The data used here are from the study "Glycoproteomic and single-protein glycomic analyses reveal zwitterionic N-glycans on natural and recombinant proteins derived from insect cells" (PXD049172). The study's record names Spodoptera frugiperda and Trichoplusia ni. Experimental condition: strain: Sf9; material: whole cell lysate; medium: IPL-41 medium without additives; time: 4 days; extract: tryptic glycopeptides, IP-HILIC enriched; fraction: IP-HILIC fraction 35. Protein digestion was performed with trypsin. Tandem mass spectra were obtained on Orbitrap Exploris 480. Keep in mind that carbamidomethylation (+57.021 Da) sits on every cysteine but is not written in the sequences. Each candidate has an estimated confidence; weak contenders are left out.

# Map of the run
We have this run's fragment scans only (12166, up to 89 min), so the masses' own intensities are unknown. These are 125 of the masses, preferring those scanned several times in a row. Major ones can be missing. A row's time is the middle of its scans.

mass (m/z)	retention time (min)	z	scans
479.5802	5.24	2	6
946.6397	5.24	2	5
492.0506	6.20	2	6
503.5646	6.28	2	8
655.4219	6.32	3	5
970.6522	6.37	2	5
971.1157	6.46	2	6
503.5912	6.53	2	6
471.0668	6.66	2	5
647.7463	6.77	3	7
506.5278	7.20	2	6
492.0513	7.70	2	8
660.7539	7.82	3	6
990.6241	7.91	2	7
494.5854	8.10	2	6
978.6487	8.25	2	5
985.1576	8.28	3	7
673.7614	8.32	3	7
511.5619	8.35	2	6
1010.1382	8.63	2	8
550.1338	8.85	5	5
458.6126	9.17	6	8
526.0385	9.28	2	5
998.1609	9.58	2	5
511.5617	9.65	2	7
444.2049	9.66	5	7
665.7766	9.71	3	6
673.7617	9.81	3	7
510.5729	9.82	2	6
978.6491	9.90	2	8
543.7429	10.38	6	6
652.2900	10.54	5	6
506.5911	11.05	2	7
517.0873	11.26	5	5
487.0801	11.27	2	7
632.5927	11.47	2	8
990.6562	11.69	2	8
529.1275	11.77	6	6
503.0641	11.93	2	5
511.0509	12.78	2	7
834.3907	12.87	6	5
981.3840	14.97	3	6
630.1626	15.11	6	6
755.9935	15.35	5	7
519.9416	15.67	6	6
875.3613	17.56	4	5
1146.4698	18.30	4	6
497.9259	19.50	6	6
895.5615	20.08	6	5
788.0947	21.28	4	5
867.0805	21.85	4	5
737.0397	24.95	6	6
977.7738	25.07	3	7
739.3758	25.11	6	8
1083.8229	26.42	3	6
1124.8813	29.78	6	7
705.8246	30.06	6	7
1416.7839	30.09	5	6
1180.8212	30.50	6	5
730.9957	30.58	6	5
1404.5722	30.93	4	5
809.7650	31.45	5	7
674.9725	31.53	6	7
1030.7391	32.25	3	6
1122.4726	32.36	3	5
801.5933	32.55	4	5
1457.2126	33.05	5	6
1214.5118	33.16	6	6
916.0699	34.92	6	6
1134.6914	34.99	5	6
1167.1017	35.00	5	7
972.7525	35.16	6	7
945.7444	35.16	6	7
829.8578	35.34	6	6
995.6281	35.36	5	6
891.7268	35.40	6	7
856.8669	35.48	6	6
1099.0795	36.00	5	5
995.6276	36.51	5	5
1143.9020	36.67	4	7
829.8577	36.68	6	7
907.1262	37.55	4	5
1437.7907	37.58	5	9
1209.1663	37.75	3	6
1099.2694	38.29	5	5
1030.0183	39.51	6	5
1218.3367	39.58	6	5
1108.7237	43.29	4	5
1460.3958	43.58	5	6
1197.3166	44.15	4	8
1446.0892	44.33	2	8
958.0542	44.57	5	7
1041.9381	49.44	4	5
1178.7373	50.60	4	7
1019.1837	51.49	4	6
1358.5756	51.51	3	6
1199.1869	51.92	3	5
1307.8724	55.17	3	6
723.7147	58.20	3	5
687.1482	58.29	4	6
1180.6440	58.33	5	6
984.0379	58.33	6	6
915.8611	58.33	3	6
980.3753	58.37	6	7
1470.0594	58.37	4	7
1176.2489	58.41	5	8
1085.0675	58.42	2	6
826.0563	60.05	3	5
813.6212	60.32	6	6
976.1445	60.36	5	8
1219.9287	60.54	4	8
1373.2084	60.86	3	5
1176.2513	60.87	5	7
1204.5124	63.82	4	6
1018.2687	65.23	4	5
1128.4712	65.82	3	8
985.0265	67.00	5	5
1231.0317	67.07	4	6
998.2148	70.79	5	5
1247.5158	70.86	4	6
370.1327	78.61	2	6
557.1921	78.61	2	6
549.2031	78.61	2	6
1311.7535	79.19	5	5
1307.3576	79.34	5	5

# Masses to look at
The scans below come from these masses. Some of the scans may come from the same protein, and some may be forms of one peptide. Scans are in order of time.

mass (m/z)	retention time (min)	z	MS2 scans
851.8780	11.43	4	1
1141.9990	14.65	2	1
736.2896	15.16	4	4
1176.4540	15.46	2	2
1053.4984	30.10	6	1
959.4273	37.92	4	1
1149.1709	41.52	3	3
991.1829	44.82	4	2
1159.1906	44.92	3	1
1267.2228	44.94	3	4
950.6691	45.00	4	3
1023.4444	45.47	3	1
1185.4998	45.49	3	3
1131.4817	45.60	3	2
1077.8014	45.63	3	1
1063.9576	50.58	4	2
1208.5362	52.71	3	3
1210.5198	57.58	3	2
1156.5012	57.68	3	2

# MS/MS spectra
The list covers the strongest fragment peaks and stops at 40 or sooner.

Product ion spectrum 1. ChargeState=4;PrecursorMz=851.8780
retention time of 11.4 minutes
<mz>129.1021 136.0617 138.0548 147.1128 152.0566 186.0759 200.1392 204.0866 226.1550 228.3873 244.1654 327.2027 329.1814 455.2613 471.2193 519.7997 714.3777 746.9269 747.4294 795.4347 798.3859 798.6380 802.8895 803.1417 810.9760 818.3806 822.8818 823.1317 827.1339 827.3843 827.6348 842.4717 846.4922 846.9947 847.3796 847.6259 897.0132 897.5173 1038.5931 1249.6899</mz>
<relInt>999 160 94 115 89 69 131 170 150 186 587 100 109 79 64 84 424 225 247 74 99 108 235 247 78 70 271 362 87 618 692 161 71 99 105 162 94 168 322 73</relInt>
Sequence: KAES[Phospho]SDDS[Phospho]DSEDNATAKPTKQPVKPSNATPK selected as M+1 (confidence 0.15) or KAES[Phospho]S[Phospho]DDSDSEDNATAKPTKQPVKPSNATPK selected as M+1 (confidence 0.15) or KAES[Phospho]SDDSDS[Phospho]EDNATAKPTKQPVKPSNATPK selected as M+1 (confidence 0.15) or KAESS[Phospho]DDS[Phospho]DSEDNATAKPTKQPVKPSNATPK selected as M+1 (confidence 0.15) or anything else (confidence 0.40)
Source protein: Nucleolar protein dao-5 isoform X1 (LOC118281650, A0A9R0DKC0), if the peptide is right
Assigned peaks (first sequence): y1-18 129.10; y1 147.11; b2 200.14; y2-18 226.16; y2 244.17; y3-18 327.20; b3 329.18; int(PTKQ) 455.26; int(PSNAT) 471.22; y10^2 519.80; y7 714.38; y14^2 746.93; y14^2 M+1 747.43; y15^2 810.98; prec-98^4 827.13; prec-98^4 M+1 827.38; prec-98^4 M+2 827.63; y8 842.47; y16^2 846.49; y16^2 M+1 846.99; y17^2 897.01; y17^2 M+1 897.52; y10 1038.59

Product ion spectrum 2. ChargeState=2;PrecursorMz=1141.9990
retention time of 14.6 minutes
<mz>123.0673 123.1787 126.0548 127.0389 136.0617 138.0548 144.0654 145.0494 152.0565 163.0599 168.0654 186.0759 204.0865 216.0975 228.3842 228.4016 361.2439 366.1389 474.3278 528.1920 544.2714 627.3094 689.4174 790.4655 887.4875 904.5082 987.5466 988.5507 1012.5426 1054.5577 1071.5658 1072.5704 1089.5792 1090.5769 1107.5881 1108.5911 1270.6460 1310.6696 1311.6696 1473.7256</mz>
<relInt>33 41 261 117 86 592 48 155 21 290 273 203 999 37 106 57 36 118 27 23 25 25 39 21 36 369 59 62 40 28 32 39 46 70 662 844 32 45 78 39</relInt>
Sequence: N[Glycan:HexNAc2Hex6]TSQLTLK (confidence 0.90)
Source protein: alpha-1,2-Mannosidase (LOC118277199, A0A9R0DGD9)
Assigned peaks: ox HexNAc fragment 138.05; ox HexNAc fragment 144.07; ox HexNAc-2H2O 168.07; ox HexNAc-H2O 186.08; ox HexNAc 204.09; b2 216.10; y3 361.24; ox HexHexNAc 366.14; y4 474.33; ox Hex2HexNAc 528.19; b5 544.27; b6-18 627.31; y6 689.42; y7 790.47; Y0 904.51; Y1 1107.59; Y1 M+1 1108.59; Y2 1310.67

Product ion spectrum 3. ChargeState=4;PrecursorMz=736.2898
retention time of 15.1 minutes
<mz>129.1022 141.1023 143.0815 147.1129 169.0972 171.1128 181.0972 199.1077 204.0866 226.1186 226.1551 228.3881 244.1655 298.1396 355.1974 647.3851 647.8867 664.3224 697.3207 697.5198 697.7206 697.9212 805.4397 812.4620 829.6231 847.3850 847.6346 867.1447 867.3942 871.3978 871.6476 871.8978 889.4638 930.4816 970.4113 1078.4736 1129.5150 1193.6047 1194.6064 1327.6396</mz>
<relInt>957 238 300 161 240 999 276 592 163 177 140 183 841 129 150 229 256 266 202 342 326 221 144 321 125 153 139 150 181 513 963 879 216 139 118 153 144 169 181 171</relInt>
Sequence: AAES[Phospho]SDDDS[Phospho]S[Phospho]EDEAPQKKPVAQVNGK (confidence 0.15) or AAES[Phospho]S[Phospho]DDDSS[Phospho]EDEAPQKKPVAQVNGK (confidence 0.15) or AAES[Phospho]S[Phospho]DDDS[Phospho]SEDEAPQKKPVAQVNGK (confidence 0.15) or AAESS[Phospho]DDDS[Phospho]S[Phospho]EDEAPQKKPVAQVNGK (confidence 0.15) or anything else (confidence 0.40)
Source protein: Nucleolar protein dao-5 isoform X1 (LOC118281650, A0A9R0DKC0), if the peptide is right
Assigned peaks (first sequence): y1-18 129.10; b2 143.08; y1 147.11; y12^2 647.39; y12^2 M+1 647.89; y8 812.46

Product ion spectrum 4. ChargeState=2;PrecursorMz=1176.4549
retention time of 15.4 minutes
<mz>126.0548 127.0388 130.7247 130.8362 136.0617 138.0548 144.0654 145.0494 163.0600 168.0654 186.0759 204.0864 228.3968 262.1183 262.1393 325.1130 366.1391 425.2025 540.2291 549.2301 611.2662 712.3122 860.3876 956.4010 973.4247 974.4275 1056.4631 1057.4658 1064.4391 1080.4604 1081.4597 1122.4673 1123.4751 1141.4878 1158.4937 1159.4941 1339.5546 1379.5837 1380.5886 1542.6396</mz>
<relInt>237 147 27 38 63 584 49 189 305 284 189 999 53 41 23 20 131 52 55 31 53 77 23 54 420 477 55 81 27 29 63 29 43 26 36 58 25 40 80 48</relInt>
Sequence: N[Glycan:HexNAc2Hex6]FTADYDK (confidence 0.90)
Source protein: Erlin-2 (LOC118271653, A0A2H1WGN6)
Assigned peaks: ox HexNAc fragment 138.05; ox HexNAc fragment 144.07; ox HexNAc-2H2O 168.07; ox HexNAc-H2O 186.08; ox HexNAc 204.09; b2 262.12; y2 262.14; ox HexHexNAc 366.14; y3 425.20; y4 540.23; b5 549.23; y5 611.27; y6 712.31; Y0 973.42; Y0 M+1 974.43; Y2 1379.58

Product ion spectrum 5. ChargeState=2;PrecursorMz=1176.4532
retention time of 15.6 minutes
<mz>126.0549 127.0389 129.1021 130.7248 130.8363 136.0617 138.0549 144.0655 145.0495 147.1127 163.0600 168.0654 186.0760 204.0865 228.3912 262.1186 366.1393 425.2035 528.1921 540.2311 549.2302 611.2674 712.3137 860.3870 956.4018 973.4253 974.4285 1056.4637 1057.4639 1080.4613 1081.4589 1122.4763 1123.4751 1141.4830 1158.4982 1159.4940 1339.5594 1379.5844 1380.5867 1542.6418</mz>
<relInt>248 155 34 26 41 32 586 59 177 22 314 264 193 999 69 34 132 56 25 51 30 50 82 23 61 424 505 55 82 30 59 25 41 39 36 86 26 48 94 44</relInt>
Sequence: N[Glycan:HexNAc2Hex6]FTADYDK (confidence 0.90)
Source protein: Erlin-2 (LOC118271653, A0A2H1WGN6)
Assigned peaks: y1-18 129.10; ox HexNAc fragment 138.05; ox HexNAc fragment 144.07; y1 147.11; ox HexNAc-2H2O 168.07; ox HexNAc-H2O 186.08; ox HexNAc 204.09; b2 262.12; ox HexHexNAc 366.14; y3 425.20; ox Hex2HexNAc 528.19; y4 540.23; b5 549.23; y5 611.27; y6 712.31; Y0 973.43; Y0 M+1 974.43; Y2 1379.58

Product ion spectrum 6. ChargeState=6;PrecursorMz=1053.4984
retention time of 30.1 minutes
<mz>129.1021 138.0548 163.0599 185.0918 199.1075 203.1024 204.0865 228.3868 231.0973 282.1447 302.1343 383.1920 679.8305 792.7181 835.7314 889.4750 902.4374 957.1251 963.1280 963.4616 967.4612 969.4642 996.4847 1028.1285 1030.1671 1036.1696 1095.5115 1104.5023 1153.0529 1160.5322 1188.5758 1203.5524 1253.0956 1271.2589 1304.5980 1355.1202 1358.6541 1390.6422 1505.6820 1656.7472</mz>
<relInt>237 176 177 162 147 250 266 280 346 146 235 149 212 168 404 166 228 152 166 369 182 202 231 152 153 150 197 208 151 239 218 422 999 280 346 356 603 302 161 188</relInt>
Sequence: unassigned

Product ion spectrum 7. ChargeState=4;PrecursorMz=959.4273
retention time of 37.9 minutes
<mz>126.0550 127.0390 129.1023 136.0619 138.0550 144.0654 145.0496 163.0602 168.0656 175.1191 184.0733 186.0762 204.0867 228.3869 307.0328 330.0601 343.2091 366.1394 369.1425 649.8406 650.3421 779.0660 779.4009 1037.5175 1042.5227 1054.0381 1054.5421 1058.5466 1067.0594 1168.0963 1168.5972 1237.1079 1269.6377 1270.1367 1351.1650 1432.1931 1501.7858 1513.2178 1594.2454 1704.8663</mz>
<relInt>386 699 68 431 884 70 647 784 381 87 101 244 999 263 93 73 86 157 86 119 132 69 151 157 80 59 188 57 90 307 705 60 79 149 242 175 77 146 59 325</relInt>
Sequence: unassigned

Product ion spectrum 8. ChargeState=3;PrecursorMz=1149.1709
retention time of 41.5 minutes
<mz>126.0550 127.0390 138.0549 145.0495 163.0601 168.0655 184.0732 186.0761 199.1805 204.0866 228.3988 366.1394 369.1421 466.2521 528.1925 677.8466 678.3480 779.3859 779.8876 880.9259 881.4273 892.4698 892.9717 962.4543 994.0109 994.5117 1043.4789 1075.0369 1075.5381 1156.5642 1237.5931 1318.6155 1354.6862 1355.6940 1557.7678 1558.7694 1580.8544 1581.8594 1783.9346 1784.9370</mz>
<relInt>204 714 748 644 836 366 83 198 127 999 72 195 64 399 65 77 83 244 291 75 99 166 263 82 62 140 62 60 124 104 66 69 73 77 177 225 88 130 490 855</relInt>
Sequence: no peptide assigned

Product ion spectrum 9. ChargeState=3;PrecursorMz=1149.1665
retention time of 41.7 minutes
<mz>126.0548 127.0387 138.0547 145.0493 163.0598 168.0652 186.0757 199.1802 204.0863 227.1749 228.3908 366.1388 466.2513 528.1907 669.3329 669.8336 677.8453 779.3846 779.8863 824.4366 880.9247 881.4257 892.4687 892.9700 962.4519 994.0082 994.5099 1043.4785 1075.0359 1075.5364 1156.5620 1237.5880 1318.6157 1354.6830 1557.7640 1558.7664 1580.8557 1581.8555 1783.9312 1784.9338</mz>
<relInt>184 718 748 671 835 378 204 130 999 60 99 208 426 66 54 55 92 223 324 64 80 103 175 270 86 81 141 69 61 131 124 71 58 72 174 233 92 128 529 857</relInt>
Sequence: LLPAFN[Glycan:HexNAc2Hex9]TSTGIPHGR (confidence 0.90)
Source protein: alpha-1,2-Mannosidase (LOC118277199, A0A9R0DGD9)
Assigned peaks: ox HexNAc fragment 138.05; ox HexNAc-2H2O 168.07; ox HexNAc-H2O 186.08; a2 199.18; ox HexNAc 204.09; b2 227.17; ox HexHexNAc 366.14; y4 466.25; ox Hex2HexNAc 528.19; y13-17^2 669.33; y13-17^2 M+1 669.83; y13^2 677.85; y8 824.44; Y1^2 892.47; Y1^2 M+1 892.97; Y2^2 994.01; Y2^2 M+1 994.51; Y3^2 1075.04; Y3^2 M+1 1075.54; y13 1354.68; Y0 1580.86; Y0 M+1 1581.86; Y1 1783.93; Y1 M+1 1784.93

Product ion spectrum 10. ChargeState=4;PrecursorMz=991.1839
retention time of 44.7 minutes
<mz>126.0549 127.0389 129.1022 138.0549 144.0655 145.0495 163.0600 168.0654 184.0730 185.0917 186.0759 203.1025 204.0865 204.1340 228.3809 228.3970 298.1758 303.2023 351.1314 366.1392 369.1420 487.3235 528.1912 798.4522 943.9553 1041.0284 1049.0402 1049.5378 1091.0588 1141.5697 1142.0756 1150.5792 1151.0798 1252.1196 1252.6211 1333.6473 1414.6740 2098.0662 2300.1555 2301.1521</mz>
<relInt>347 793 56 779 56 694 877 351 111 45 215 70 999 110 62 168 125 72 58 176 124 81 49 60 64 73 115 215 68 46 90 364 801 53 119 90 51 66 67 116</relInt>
Sequence: TTLVDNNTWNNSHIALVGK with an N-glycan of composition HexNAc2Hex9 (+1864.634 Da); the site is not settled (confidence 0.90)
Source protein: dolichyl-diphosphooligosaccharide--protein glycotransferase (LOC118275936, A0A9R0DEK2)
Assigned peaks: y1-18 129.10; ox HexNAc fragment 138.05; ox HexNAc fragment 144.07; ox HexNAc-2H2O 168.07; b2-18 185.09; ox HexNAc-H2O 186.08; b2 203.10; ox HexNAc 204.09; y2 204.13; b3-18 298.18; y3 303.20; ox HexHexNAc 366.14; y5 487.32; ox Hex2HexNAc 528.19; Y0^2 1049.04; Y0^2 M+1 1049.54; Y1^2 1150.58; Y1^2 M+1 1151.08; Y2^2 1252.12; Y2^2 M+1 1252.62; Y1 2300.16; Y1 M+1 2301.15

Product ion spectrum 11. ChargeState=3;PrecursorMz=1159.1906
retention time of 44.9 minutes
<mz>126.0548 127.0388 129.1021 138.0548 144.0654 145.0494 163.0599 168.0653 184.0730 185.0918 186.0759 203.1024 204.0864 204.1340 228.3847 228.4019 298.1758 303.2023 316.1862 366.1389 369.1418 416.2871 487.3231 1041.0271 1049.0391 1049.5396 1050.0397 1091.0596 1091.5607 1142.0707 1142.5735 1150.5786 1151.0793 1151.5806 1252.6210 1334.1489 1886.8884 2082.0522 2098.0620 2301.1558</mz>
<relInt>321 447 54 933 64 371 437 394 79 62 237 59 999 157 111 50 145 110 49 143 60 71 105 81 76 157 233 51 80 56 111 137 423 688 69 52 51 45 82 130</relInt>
Sequence: TTLVDNNTWNNSHIALVGK and an N-glycan of composition HexNAc2Hex6 (+1378.476 Da), position not fixed by the fragments (confidence 0.90)
Source protein: dolichyl-diphosphooligosaccharide--protein glycotransferase (LOC118275936, A0A9R0DEK2)
Assigned peaks: y1-18 129.10; ox HexNAc fragment 138.05; ox HexNAc fragment 144.07; ox HexNAc-2H2O 168.07; b2-18 185.09; ox HexNAc-H2O 186.08; b2 203.10; ox HexNAc 204.09; y2 204.13; b3-18 298.18; y3 303.20; b3 316.19; ox HexHexNAc 366.14; y4 416.29; y5 487.32; Y0^2 1049.04; Y0^2 M+1 1049.54; Y0^2 M+2 1050.04; Y1^2 1150.58

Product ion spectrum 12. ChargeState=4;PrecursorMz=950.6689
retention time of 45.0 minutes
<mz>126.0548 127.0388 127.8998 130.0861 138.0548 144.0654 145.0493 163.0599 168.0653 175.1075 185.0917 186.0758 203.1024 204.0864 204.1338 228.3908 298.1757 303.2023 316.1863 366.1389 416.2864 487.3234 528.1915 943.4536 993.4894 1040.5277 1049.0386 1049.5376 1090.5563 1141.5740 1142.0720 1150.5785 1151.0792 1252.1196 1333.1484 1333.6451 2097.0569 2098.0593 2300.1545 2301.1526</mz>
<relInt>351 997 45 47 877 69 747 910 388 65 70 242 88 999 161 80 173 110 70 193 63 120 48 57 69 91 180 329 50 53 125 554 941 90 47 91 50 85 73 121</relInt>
Sequence: TTLVDNNTWNNSHIALVGK + an N-glycan of composition HexNAc2Hex8 (+1702.581 Da) (site open) (confidence 0.90)
Source protein: dolichyl-diphosphooligosaccharide--protein glycotransferase (LOC118275936, A0A9R0DEK2)
Assigned peaks: y1-17 130.09; ox HexNAc fragment 138.05; ox HexNAc fragment 144.07; ox HexNAc-2H2O 168.07; a2 175.11; b2-18 185.09; ox HexNAc-H2O 186.08; b2 203.10; ox HexNAc 204.09; y2 204.13; b3-18 298.18; y3 303.20; b3 316.19; ox HexHexNAc 366.14; y4 416.29; y5 487.32; ox Hex2HexNAc 528.19; Y0^2 1049.04; Y0^2 M+1 1049.54; Y1^2 1150.58; Y1^2 M+1 1151.08; Y2^2 1252.12; Y3^2 1333.15; Y3^2 M+1 1333.65; Y0 2097.06; Y0 M+1 2098.06; Y1 2300.15; Y1 M+1 2301.15

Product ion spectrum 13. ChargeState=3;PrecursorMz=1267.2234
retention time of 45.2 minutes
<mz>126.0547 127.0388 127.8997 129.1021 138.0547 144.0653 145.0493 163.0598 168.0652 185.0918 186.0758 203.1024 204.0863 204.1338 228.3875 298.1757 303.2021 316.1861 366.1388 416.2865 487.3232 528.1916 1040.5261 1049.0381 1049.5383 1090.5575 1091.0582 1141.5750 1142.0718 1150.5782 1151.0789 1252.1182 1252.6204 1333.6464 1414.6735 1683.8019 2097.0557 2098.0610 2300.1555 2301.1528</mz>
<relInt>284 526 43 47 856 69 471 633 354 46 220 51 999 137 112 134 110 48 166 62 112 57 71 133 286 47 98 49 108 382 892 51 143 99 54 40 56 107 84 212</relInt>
Sequence: TTLVDNNTWNNSHIALVGK + an N-glycan of composition HexNAc2Hex8 (+1702.581 Da) (site open) (confidence 0.90)
Source protein: dolichyl-diphosphooligosaccharide--protein glycotransferase (LOC118275936, A0A9R0DEK2)
Assigned peaks: y1-18 129.10; ox HexNAc fragment 138.05; ox HexNAc fragment 144.07; ox HexNAc-2H2O 168.07; b2-18 185.09; ox HexNAc-H2O 186.08; b2 203.10; ox HexNAc 204.09; y2 204.13; b3-18 298.18; y3 303.20; b3 316.19; ox HexHexNAc 366.14; y4 416.29; y5 487.32; ox Hex2HexNAc 528.19; Y0^2 1049.04; Y0^2 M+1 1049.54; Y1^2 1150.58; Y1^2 M+1 1151.08; Y2^2 1252.12; Y2^2 M+1 1252.62; Y0 2097.06; Y0 M+1 2098.06; Y1 2300.16; Y1 M+1 2301.15

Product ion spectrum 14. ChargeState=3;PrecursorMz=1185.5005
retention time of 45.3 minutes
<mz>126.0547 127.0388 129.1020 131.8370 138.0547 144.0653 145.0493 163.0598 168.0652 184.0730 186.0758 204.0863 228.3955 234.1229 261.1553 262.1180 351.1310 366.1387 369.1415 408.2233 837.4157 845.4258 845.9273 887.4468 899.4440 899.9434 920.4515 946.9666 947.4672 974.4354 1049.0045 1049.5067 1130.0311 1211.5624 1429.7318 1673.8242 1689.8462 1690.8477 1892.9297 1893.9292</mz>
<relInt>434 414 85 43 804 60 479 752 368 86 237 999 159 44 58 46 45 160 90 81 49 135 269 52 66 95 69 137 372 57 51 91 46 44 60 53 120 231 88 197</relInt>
Sequence: N[Glycan:HexNAc2Hex9]FTADYDKTLIFNK (confidence 0.90)
Source protein: Erlin-2 (LOC118271653, A0A2H1WGN6)
Assigned peaks: y1-18 129.10; ox HexNAc fragment 138.05; ox HexNAc fragment 144.07; ox HexNAc-2H2O 168.07; ox HexNAc-H2O 186.08; ox HexNAc 204.09; a2 234.12; y2 261.16; b2 262.12; ox HexHexNAc 366.14; y3 408.22; Y0^2 845.43; Y0^2 M+1 845.93; Y1^2 946.97; Y0 1689.85; Y0 M+1 1690.85; Y1 1892.93; Y1 M+1 1893.93

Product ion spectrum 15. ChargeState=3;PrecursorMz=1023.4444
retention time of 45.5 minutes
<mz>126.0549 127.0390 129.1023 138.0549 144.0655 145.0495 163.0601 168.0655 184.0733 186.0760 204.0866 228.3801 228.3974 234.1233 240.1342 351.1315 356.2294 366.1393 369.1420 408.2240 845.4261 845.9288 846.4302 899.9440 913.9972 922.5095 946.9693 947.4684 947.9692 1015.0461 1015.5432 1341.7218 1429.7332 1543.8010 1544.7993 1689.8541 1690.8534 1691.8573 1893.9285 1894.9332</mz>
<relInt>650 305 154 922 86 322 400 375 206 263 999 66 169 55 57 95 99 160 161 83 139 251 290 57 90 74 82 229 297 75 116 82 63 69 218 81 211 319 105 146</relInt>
Sequence: no confident match

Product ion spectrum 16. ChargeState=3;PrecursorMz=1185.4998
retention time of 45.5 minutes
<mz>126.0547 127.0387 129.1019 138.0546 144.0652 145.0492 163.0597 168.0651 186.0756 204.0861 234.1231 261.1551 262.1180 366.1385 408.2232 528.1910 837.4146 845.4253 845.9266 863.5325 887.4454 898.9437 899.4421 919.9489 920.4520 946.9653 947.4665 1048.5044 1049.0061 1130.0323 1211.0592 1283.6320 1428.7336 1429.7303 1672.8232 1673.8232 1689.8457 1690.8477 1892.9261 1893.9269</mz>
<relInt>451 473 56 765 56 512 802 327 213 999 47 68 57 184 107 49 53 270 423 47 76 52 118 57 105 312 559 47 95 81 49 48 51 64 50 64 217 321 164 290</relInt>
Sequence: N[Glycan:HexNAc2Hex9]FTADYDKTLIFNK (confidence 0.90)
Source protein: Erlin-2 (LOC118271653, A0A2H1WGN6)
Assigned peaks: y1-18 129.10; ox HexNAc fragment 138.05; ox HexNAc fragment 144.07; ox HexNAc-2H2O 168.07; ox HexNAc-H2O 186.08; ox HexNAc 204.09; a2 234.12; y2 261.16; b2 262.12; ox HexHexNAc 366.14; y3 408.22; ox Hex2HexNAc 528.19; Y0^2 845.43; Y0^2 M+1 845.93; y7 863.53; Y1^2 946.97; Y1^2 M+1 947.47; Y2^2 1048.50; Y2^2 M+1 1049.01; y12 1428.73; y12 M+1 1429.73; Y0 1689.85; Y0 M+1 1690.85; Y1 1892.93; Y1 M+1 1893.93

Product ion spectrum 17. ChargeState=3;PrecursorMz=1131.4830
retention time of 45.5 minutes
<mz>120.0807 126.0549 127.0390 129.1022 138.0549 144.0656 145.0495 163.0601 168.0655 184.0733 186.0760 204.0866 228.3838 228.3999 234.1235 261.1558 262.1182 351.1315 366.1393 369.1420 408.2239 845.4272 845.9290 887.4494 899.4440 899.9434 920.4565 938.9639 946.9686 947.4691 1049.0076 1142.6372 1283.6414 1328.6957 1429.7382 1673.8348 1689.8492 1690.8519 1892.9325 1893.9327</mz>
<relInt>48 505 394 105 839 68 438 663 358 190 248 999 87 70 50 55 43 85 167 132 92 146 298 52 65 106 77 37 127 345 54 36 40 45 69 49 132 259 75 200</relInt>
Sequence: N[Glycan:HexNAc2Hex8]FTADYDKTLIFNK (confidence 0.90)
Source protein: Erlin-2 (LOC118271653, A0A2H1WGN6)
Assigned peaks: Imm-F 120.08; y1-18 129.10; ox HexNAc fragment 138.05; ox HexNAc fragment 144.07; ox HexNAc-2H2O 168.07; ox HexNAc-H2O 186.08; ox HexNAc 204.09; a2 234.12; y2 261.16; b2 262.12; ox HexHexNAc 366.14; y3 408.22; Y0^2 845.43; Y1^2 946.97; Y0 1689.85; Y0 M+1 1690.85; Y1 1892.93

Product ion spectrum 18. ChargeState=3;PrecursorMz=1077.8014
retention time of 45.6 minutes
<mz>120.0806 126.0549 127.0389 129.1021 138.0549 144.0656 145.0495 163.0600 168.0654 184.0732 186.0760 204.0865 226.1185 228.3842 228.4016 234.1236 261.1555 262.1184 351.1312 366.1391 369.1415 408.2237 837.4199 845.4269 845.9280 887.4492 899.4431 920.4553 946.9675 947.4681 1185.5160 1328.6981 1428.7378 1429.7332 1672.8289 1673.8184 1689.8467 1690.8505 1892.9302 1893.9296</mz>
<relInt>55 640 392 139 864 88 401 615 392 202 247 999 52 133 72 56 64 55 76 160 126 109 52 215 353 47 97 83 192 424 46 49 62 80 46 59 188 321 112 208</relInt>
Sequence: N[Glycan:HexNAc2Hex7]FTADYDKTLIFNK selected as M+1 (confidence 0.90)
Source protein: Erlin-2 (LOC118271653, A0A2H1WGN6)
Assigned peaks: Imm-F 120.08; y1-18 129.10; ox HexNAc fragment 138.05; ox HexNAc fragment 144.07; ox HexNAc-2H2O 168.07; ox HexNAc-H2O 186.08; ox HexNAc 204.09; a2 234.12; y2 261.16; b2 262.12; ox HexHexNAc 366.14; y3 408.22; Y0^2 845.43; Y0^2 M+1 845.93; Y1^2 946.97; Y1^2 M+1 947.47; y12 1428.74; y12 M+1 1429.73; Y0 1689.85; Y0 M+1 1690.85; Y1 1892.93; Y1 M+1 1893.93

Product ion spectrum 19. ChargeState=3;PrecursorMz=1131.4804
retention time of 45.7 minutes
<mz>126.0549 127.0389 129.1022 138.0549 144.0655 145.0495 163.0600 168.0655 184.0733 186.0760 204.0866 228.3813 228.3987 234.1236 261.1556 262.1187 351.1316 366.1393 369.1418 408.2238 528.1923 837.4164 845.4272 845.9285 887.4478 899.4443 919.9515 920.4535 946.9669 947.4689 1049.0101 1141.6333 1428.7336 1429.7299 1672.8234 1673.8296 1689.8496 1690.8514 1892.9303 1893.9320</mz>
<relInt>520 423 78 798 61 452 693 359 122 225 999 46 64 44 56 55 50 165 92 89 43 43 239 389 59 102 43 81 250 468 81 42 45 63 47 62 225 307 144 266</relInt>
Sequence: N[Glycan:HexNAc2Hex8]FTADYDKTLIFNK (confidence 0.90)
Source protein: Erlin-2 (LOC118271653, A0A2H1WGN6)
Assigned peaks: y1-18 129.10; ox HexNAc fragment 138.05; ox HexNAc fragment 144.07; ox HexNAc-2H2O 168.07; ox HexNAc-H2O 186.08; ox HexNAc 204.09; a2 234.12; y2 261.16; b2 262.12; ox HexHexNAc 366.14; y3 408.22; ox Hex2HexNAc 528.19; Y0^2 845.43; Y0^2 M+1 845.93; Y1^2 946.97; Y1^2 M+1 947.47; y9 1141.63; y12 1428.73; y12 M+1 1429.73; Y0 1689.85; Y0 M+1 1690.85; Y1 1892.93; Y1 M+1 1893.93

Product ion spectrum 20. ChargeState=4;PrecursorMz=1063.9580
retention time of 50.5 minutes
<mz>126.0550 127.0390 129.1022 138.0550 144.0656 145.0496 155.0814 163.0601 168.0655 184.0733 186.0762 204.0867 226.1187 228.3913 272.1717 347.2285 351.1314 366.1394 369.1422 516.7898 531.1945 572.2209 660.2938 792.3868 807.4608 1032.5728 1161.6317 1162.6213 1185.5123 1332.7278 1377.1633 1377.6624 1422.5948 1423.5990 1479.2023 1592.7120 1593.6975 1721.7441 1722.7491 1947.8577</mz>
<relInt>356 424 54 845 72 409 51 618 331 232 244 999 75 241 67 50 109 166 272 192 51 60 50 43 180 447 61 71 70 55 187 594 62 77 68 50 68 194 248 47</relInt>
Sequence: unassigned

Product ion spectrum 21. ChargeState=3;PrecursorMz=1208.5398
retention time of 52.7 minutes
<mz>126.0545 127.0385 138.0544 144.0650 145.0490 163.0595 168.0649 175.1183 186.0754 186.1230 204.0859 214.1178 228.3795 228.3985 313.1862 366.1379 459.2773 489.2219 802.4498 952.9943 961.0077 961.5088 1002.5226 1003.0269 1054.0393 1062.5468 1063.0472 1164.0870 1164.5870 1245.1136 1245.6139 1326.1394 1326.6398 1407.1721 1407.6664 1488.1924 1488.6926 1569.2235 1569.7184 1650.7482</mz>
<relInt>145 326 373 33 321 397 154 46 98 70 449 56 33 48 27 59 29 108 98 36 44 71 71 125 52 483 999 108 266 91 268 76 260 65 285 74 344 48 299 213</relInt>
Sequence: NVVYN[Glycan:HexNAc2Hex8]LSLTDLTEQRR (confidence 0.90)
Source protein: Semaphorin-1A (LOC118265860, A0A9R0DPS8)
Assigned peaks: ox HexNAc fragment 138.05; ox HexNAc fragment 144.07; ox HexNAc-2H2O 168.06; y1 175.12; ox HexNAc-H2O 186.08; a2 186.12; ox HexNAc 204.09; b2 214.12; b3 313.19; ox HexHexNAc 366.14; y3 459.28; y6 802.45; Y0^2 961.01; Y0^2 M+1 961.51; Y1^2 1062.55; Y1^2 M+1 1063.05; Y2^2 1164.09; Y2^2 M+1 1164.59; Y3^2 1245.11; Y4^2 1326.14; Y5^2 1407.17

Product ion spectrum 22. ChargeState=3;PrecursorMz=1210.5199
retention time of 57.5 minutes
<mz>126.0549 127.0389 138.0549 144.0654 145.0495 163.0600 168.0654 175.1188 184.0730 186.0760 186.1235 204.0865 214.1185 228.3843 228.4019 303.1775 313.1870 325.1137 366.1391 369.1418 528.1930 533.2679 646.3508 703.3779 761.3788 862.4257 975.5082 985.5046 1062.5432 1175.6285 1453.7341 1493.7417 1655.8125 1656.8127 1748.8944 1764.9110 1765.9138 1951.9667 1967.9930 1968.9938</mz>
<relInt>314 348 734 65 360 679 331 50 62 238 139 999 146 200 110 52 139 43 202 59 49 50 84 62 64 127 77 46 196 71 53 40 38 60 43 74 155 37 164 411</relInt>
Sequence: NVVYN[Glycan:HexNAc2Hex9]LSLTDLTEQR (confidence 0.90)
Source protein: Semaphorin-1A (LOC118265860, A0A9R0DPS8)
Assigned peaks: ox HexNAc fragment 138.05; ox HexNAc fragment 144.07; ox HexNAc-2H2O 168.07; y1 175.12; ox HexNAc-H2O 186.08; a2 186.12; ox HexNAc 204.09; b2 214.12; y2 303.18; b3 313.19; ox HexHexNAc 366.14; ox Hex2HexNAc 528.19; y4 533.27; y5 646.35; b6 703.38; y6 761.38; y7 862.43; y8 975.51; y9 1062.54; y10 1175.63; Y0 1764.91; Y0 M+1 1765.91; Y1 1967.99

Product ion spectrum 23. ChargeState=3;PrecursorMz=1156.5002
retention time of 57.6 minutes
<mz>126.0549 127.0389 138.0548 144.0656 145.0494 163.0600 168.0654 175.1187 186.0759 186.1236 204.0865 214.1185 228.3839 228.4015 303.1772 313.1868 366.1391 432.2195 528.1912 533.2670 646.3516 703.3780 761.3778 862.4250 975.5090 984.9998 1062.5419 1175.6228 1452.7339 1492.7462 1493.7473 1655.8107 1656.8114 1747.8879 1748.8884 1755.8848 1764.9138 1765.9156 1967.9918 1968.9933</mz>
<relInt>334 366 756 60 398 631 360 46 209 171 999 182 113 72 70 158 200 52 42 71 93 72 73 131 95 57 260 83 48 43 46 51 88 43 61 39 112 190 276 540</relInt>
Sequence: NVVYN[Glycan:HexNAc2Hex8]LSLTDLTEQR (confidence 0.90)
Source protein: Semaphorin-1A (LOC118265860, A0A9R0DPS8)
Assigned peaks: ox HexNAc fragment 138.05; ox HexNAc fragment 144.07; ox HexNAc-2H2O 168.07; y1 175.12; ox HexNAc-H2O 186.08; a2 186.12; ox HexNAc 204.09; b2 214.12; y2 303.18; b3 313.19; ox HexHexNAc 366.14; y3 432.22; ox Hex2HexNAc 528.19; y4 533.27; y5 646.35; b6 703.38; y6 761.38; y7 862.43; y8 975.51; y9 1062.54; y10 1175.62; y12 1452.73; Y0 1764.91; Y0 M+1 1765.92; Y1 1967.99; Y1 M+1 1968.99

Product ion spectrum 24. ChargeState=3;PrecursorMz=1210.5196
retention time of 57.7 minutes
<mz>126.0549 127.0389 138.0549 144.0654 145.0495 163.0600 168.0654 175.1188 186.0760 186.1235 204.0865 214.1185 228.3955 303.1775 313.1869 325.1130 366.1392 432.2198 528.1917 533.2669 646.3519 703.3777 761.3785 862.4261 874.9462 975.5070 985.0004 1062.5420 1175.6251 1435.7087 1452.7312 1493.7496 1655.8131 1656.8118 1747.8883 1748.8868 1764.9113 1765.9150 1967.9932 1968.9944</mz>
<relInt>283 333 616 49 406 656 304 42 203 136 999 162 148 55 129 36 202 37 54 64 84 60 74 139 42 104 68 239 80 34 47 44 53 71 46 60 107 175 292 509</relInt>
Sequence: NVVYN[Glycan:HexNAc2Hex9]LSLTDLTEQR (confidence 0.90)
Source protein: Semaphorin-1A (LOC118265860, A0A9R0DPS8)
Assigned peaks: ox HexNAc fragment 138.05; ox HexNAc fragment 144.07; ox HexNAc-2H2O 168.07; y1 175.12; ox HexNAc-H2O 186.08; a2 186.12; ox HexNAc 204.09; b2 214.12; y2 303.18; b3 313.19; ox HexHexNAc 366.14; y3 432.22; ox Hex2HexNAc 528.19; y4 533.27; y5 646.35; b6 703.38; y6 761.38; y7 862.43; y8 975.51; y9 1062.54; y10 1175.63; y12-17 1435.71; y12 1452.73; Y0 1764.91; Y0 M+1 1765.92; Y1 1967.99; Y1 M+1 1968.99

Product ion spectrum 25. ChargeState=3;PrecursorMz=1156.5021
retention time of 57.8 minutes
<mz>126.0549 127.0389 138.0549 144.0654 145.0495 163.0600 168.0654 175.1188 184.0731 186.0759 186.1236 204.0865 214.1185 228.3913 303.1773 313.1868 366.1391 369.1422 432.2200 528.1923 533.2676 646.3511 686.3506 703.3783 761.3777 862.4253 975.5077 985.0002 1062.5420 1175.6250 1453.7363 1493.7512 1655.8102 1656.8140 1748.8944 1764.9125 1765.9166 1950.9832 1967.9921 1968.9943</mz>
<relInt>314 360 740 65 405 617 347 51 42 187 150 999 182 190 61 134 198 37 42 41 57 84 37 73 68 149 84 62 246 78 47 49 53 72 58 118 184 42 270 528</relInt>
Sequence: NVVYN[Glycan:HexNAc2Hex8]LSLTDLTEQR (confidence 0.90)
Source protein: Semaphorin-1A (LOC118265860, A0A9R0DPS8)
Assigned peaks: ox HexNAc fragment 138.05; ox HexNAc fragment 144.07; ox HexNAc-2H2O 168.07; y1 175.12; ox HexNAc-H2O 186.08; a2 186.12; ox HexNAc 204.09; b2 214.12; y2 303.18; b3 313.19; ox HexHexNAc 366.14; y3 432.22; ox Hex2HexNAc 528.19; y4 533.27; y5 646.35; b6-17 686.35; b6 703.38; y6 761.38; y7 862.43; y8 975.51; y9 1062.54; y10 1175.63; Y0 1764.91; Y0 M+1 1765.92; Y1 1967.99; Y1 M+1 1968.99

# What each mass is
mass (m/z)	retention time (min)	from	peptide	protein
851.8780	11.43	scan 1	KAES[Phospho]SDDS[Phospho]DSEDNATAKPTKQPVKPSNATPK selected as M+1 (only a guess)	Nucleolar protein dao-5 isoform X1 (A0A9R0DKC0), if the peptide is right
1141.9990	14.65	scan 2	N[Glycan:HexNAc2Hex6]TSQLTLK	alpha-1,2-Mannosidase (A0A9R0DGD9)
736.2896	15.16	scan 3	AAES[Phospho]SDDDS[Phospho]S[Phospho]EDEAPQKKPVAQVNGK (only a guess)	Nucleolar protein dao-5 isoform X1 (A0A9R0DKC0), if the peptide is right
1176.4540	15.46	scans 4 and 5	N[Glycan:HexNAc2Hex6]FTADYDK	Erlin-2 (A0A2H1WGN6)
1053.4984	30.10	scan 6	unassigned	-
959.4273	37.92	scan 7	unassigned	-
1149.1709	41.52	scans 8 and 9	LLPAFN[Glycan:HexNAc2Hex9]TSTGIPHGR	alpha-1,2-Mannosidase (A0A9R0DGD9)
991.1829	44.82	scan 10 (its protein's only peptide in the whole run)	TTLVDNNTWNNSHIALVGK plus an N-glycan of composition HexNAc2Hex9 (+1864.634 Da), site not determined	dolichyl-diphosphooligosaccharide--protein glycotransferase (A0A9R0DEK2) (rests on one peptide)
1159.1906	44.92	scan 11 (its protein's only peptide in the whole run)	TTLVDNNTWNNSHIALVGK plus an N-glycan of composition HexNAc2Hex6 (+1378.476 Da), site not determined	dolichyl-diphosphooligosaccharide--protein glycotransferase (A0A9R0DEK2) (rests on one peptide)
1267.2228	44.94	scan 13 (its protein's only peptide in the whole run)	TTLVDNNTWNNSHIALVGK, carrying an N-glycan of composition HexNAc2Hex8 (+1702.581 Da) at an undetermined site	dolichyl-diphosphooligosaccharide--protein glycotransferase (A0A9R0DEK2) (rests on one peptide)
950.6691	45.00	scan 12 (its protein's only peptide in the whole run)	TTLVDNNTWNNSHIALVGK + an N-glycan of composition HexNAc2Hex8 (+1702.581 Da) (site open)	dolichyl-diphosphooligosaccharide--protein glycotransferase (A0A9R0DEK2) (rests on one peptide)
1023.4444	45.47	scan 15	unassigned	-
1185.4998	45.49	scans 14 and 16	N[Glycan:HexNAc2Hex9]FTADYDKTLIFNK	Erlin-2 (A0A2H1WGN6)
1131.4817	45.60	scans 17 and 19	N[Glycan:HexNAc2Hex8]FTADYDKTLIFNK	Erlin-2 (A0A2H1WGN6)
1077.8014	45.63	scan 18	N[Glycan:HexNAc2Hex7]FTADYDKTLIFNK selected as M+1	Erlin-2 (A0A2H1WGN6)
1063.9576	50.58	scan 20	unassigned	-
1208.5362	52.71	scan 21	NVVYN[Glycan:HexNAc2Hex8]LSLTDLTEQRR	Semaphorin-1A (A0A9R0DPS8)
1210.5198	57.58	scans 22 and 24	NVVYN[Glycan:HexNAc2Hex9]LSLTDLTEQR	Semaphorin-1A (A0A9R0DPS8)
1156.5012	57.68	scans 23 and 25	NVVYN[Glycan:HexNAc2Hex8]LSLTDLTEQR	Semaphorin-1A (A0A9R0DPS8)

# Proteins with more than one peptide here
- Scans 2 and 9: 2 peptides of alpha-1,2-Mannosidase (LOC118277199, A0A9R0DGD9). These scans cover residues 175-189 and 487-494 of its 862 residues.
- Scans 4, 5, 14, 16, 17, 18 and 19: 2 peptides of Erlin-2 (LOC118271653, A0A2H1WGN6). These scans cover residues 106-119 of its 322 residues.
- Scans 21, 22, 23, 24 and 25: 2 peptides of Semaphorin-1A (LOC118265860, A0A9R0DPS8). These scans cover residues 66-81 of its 758 residues.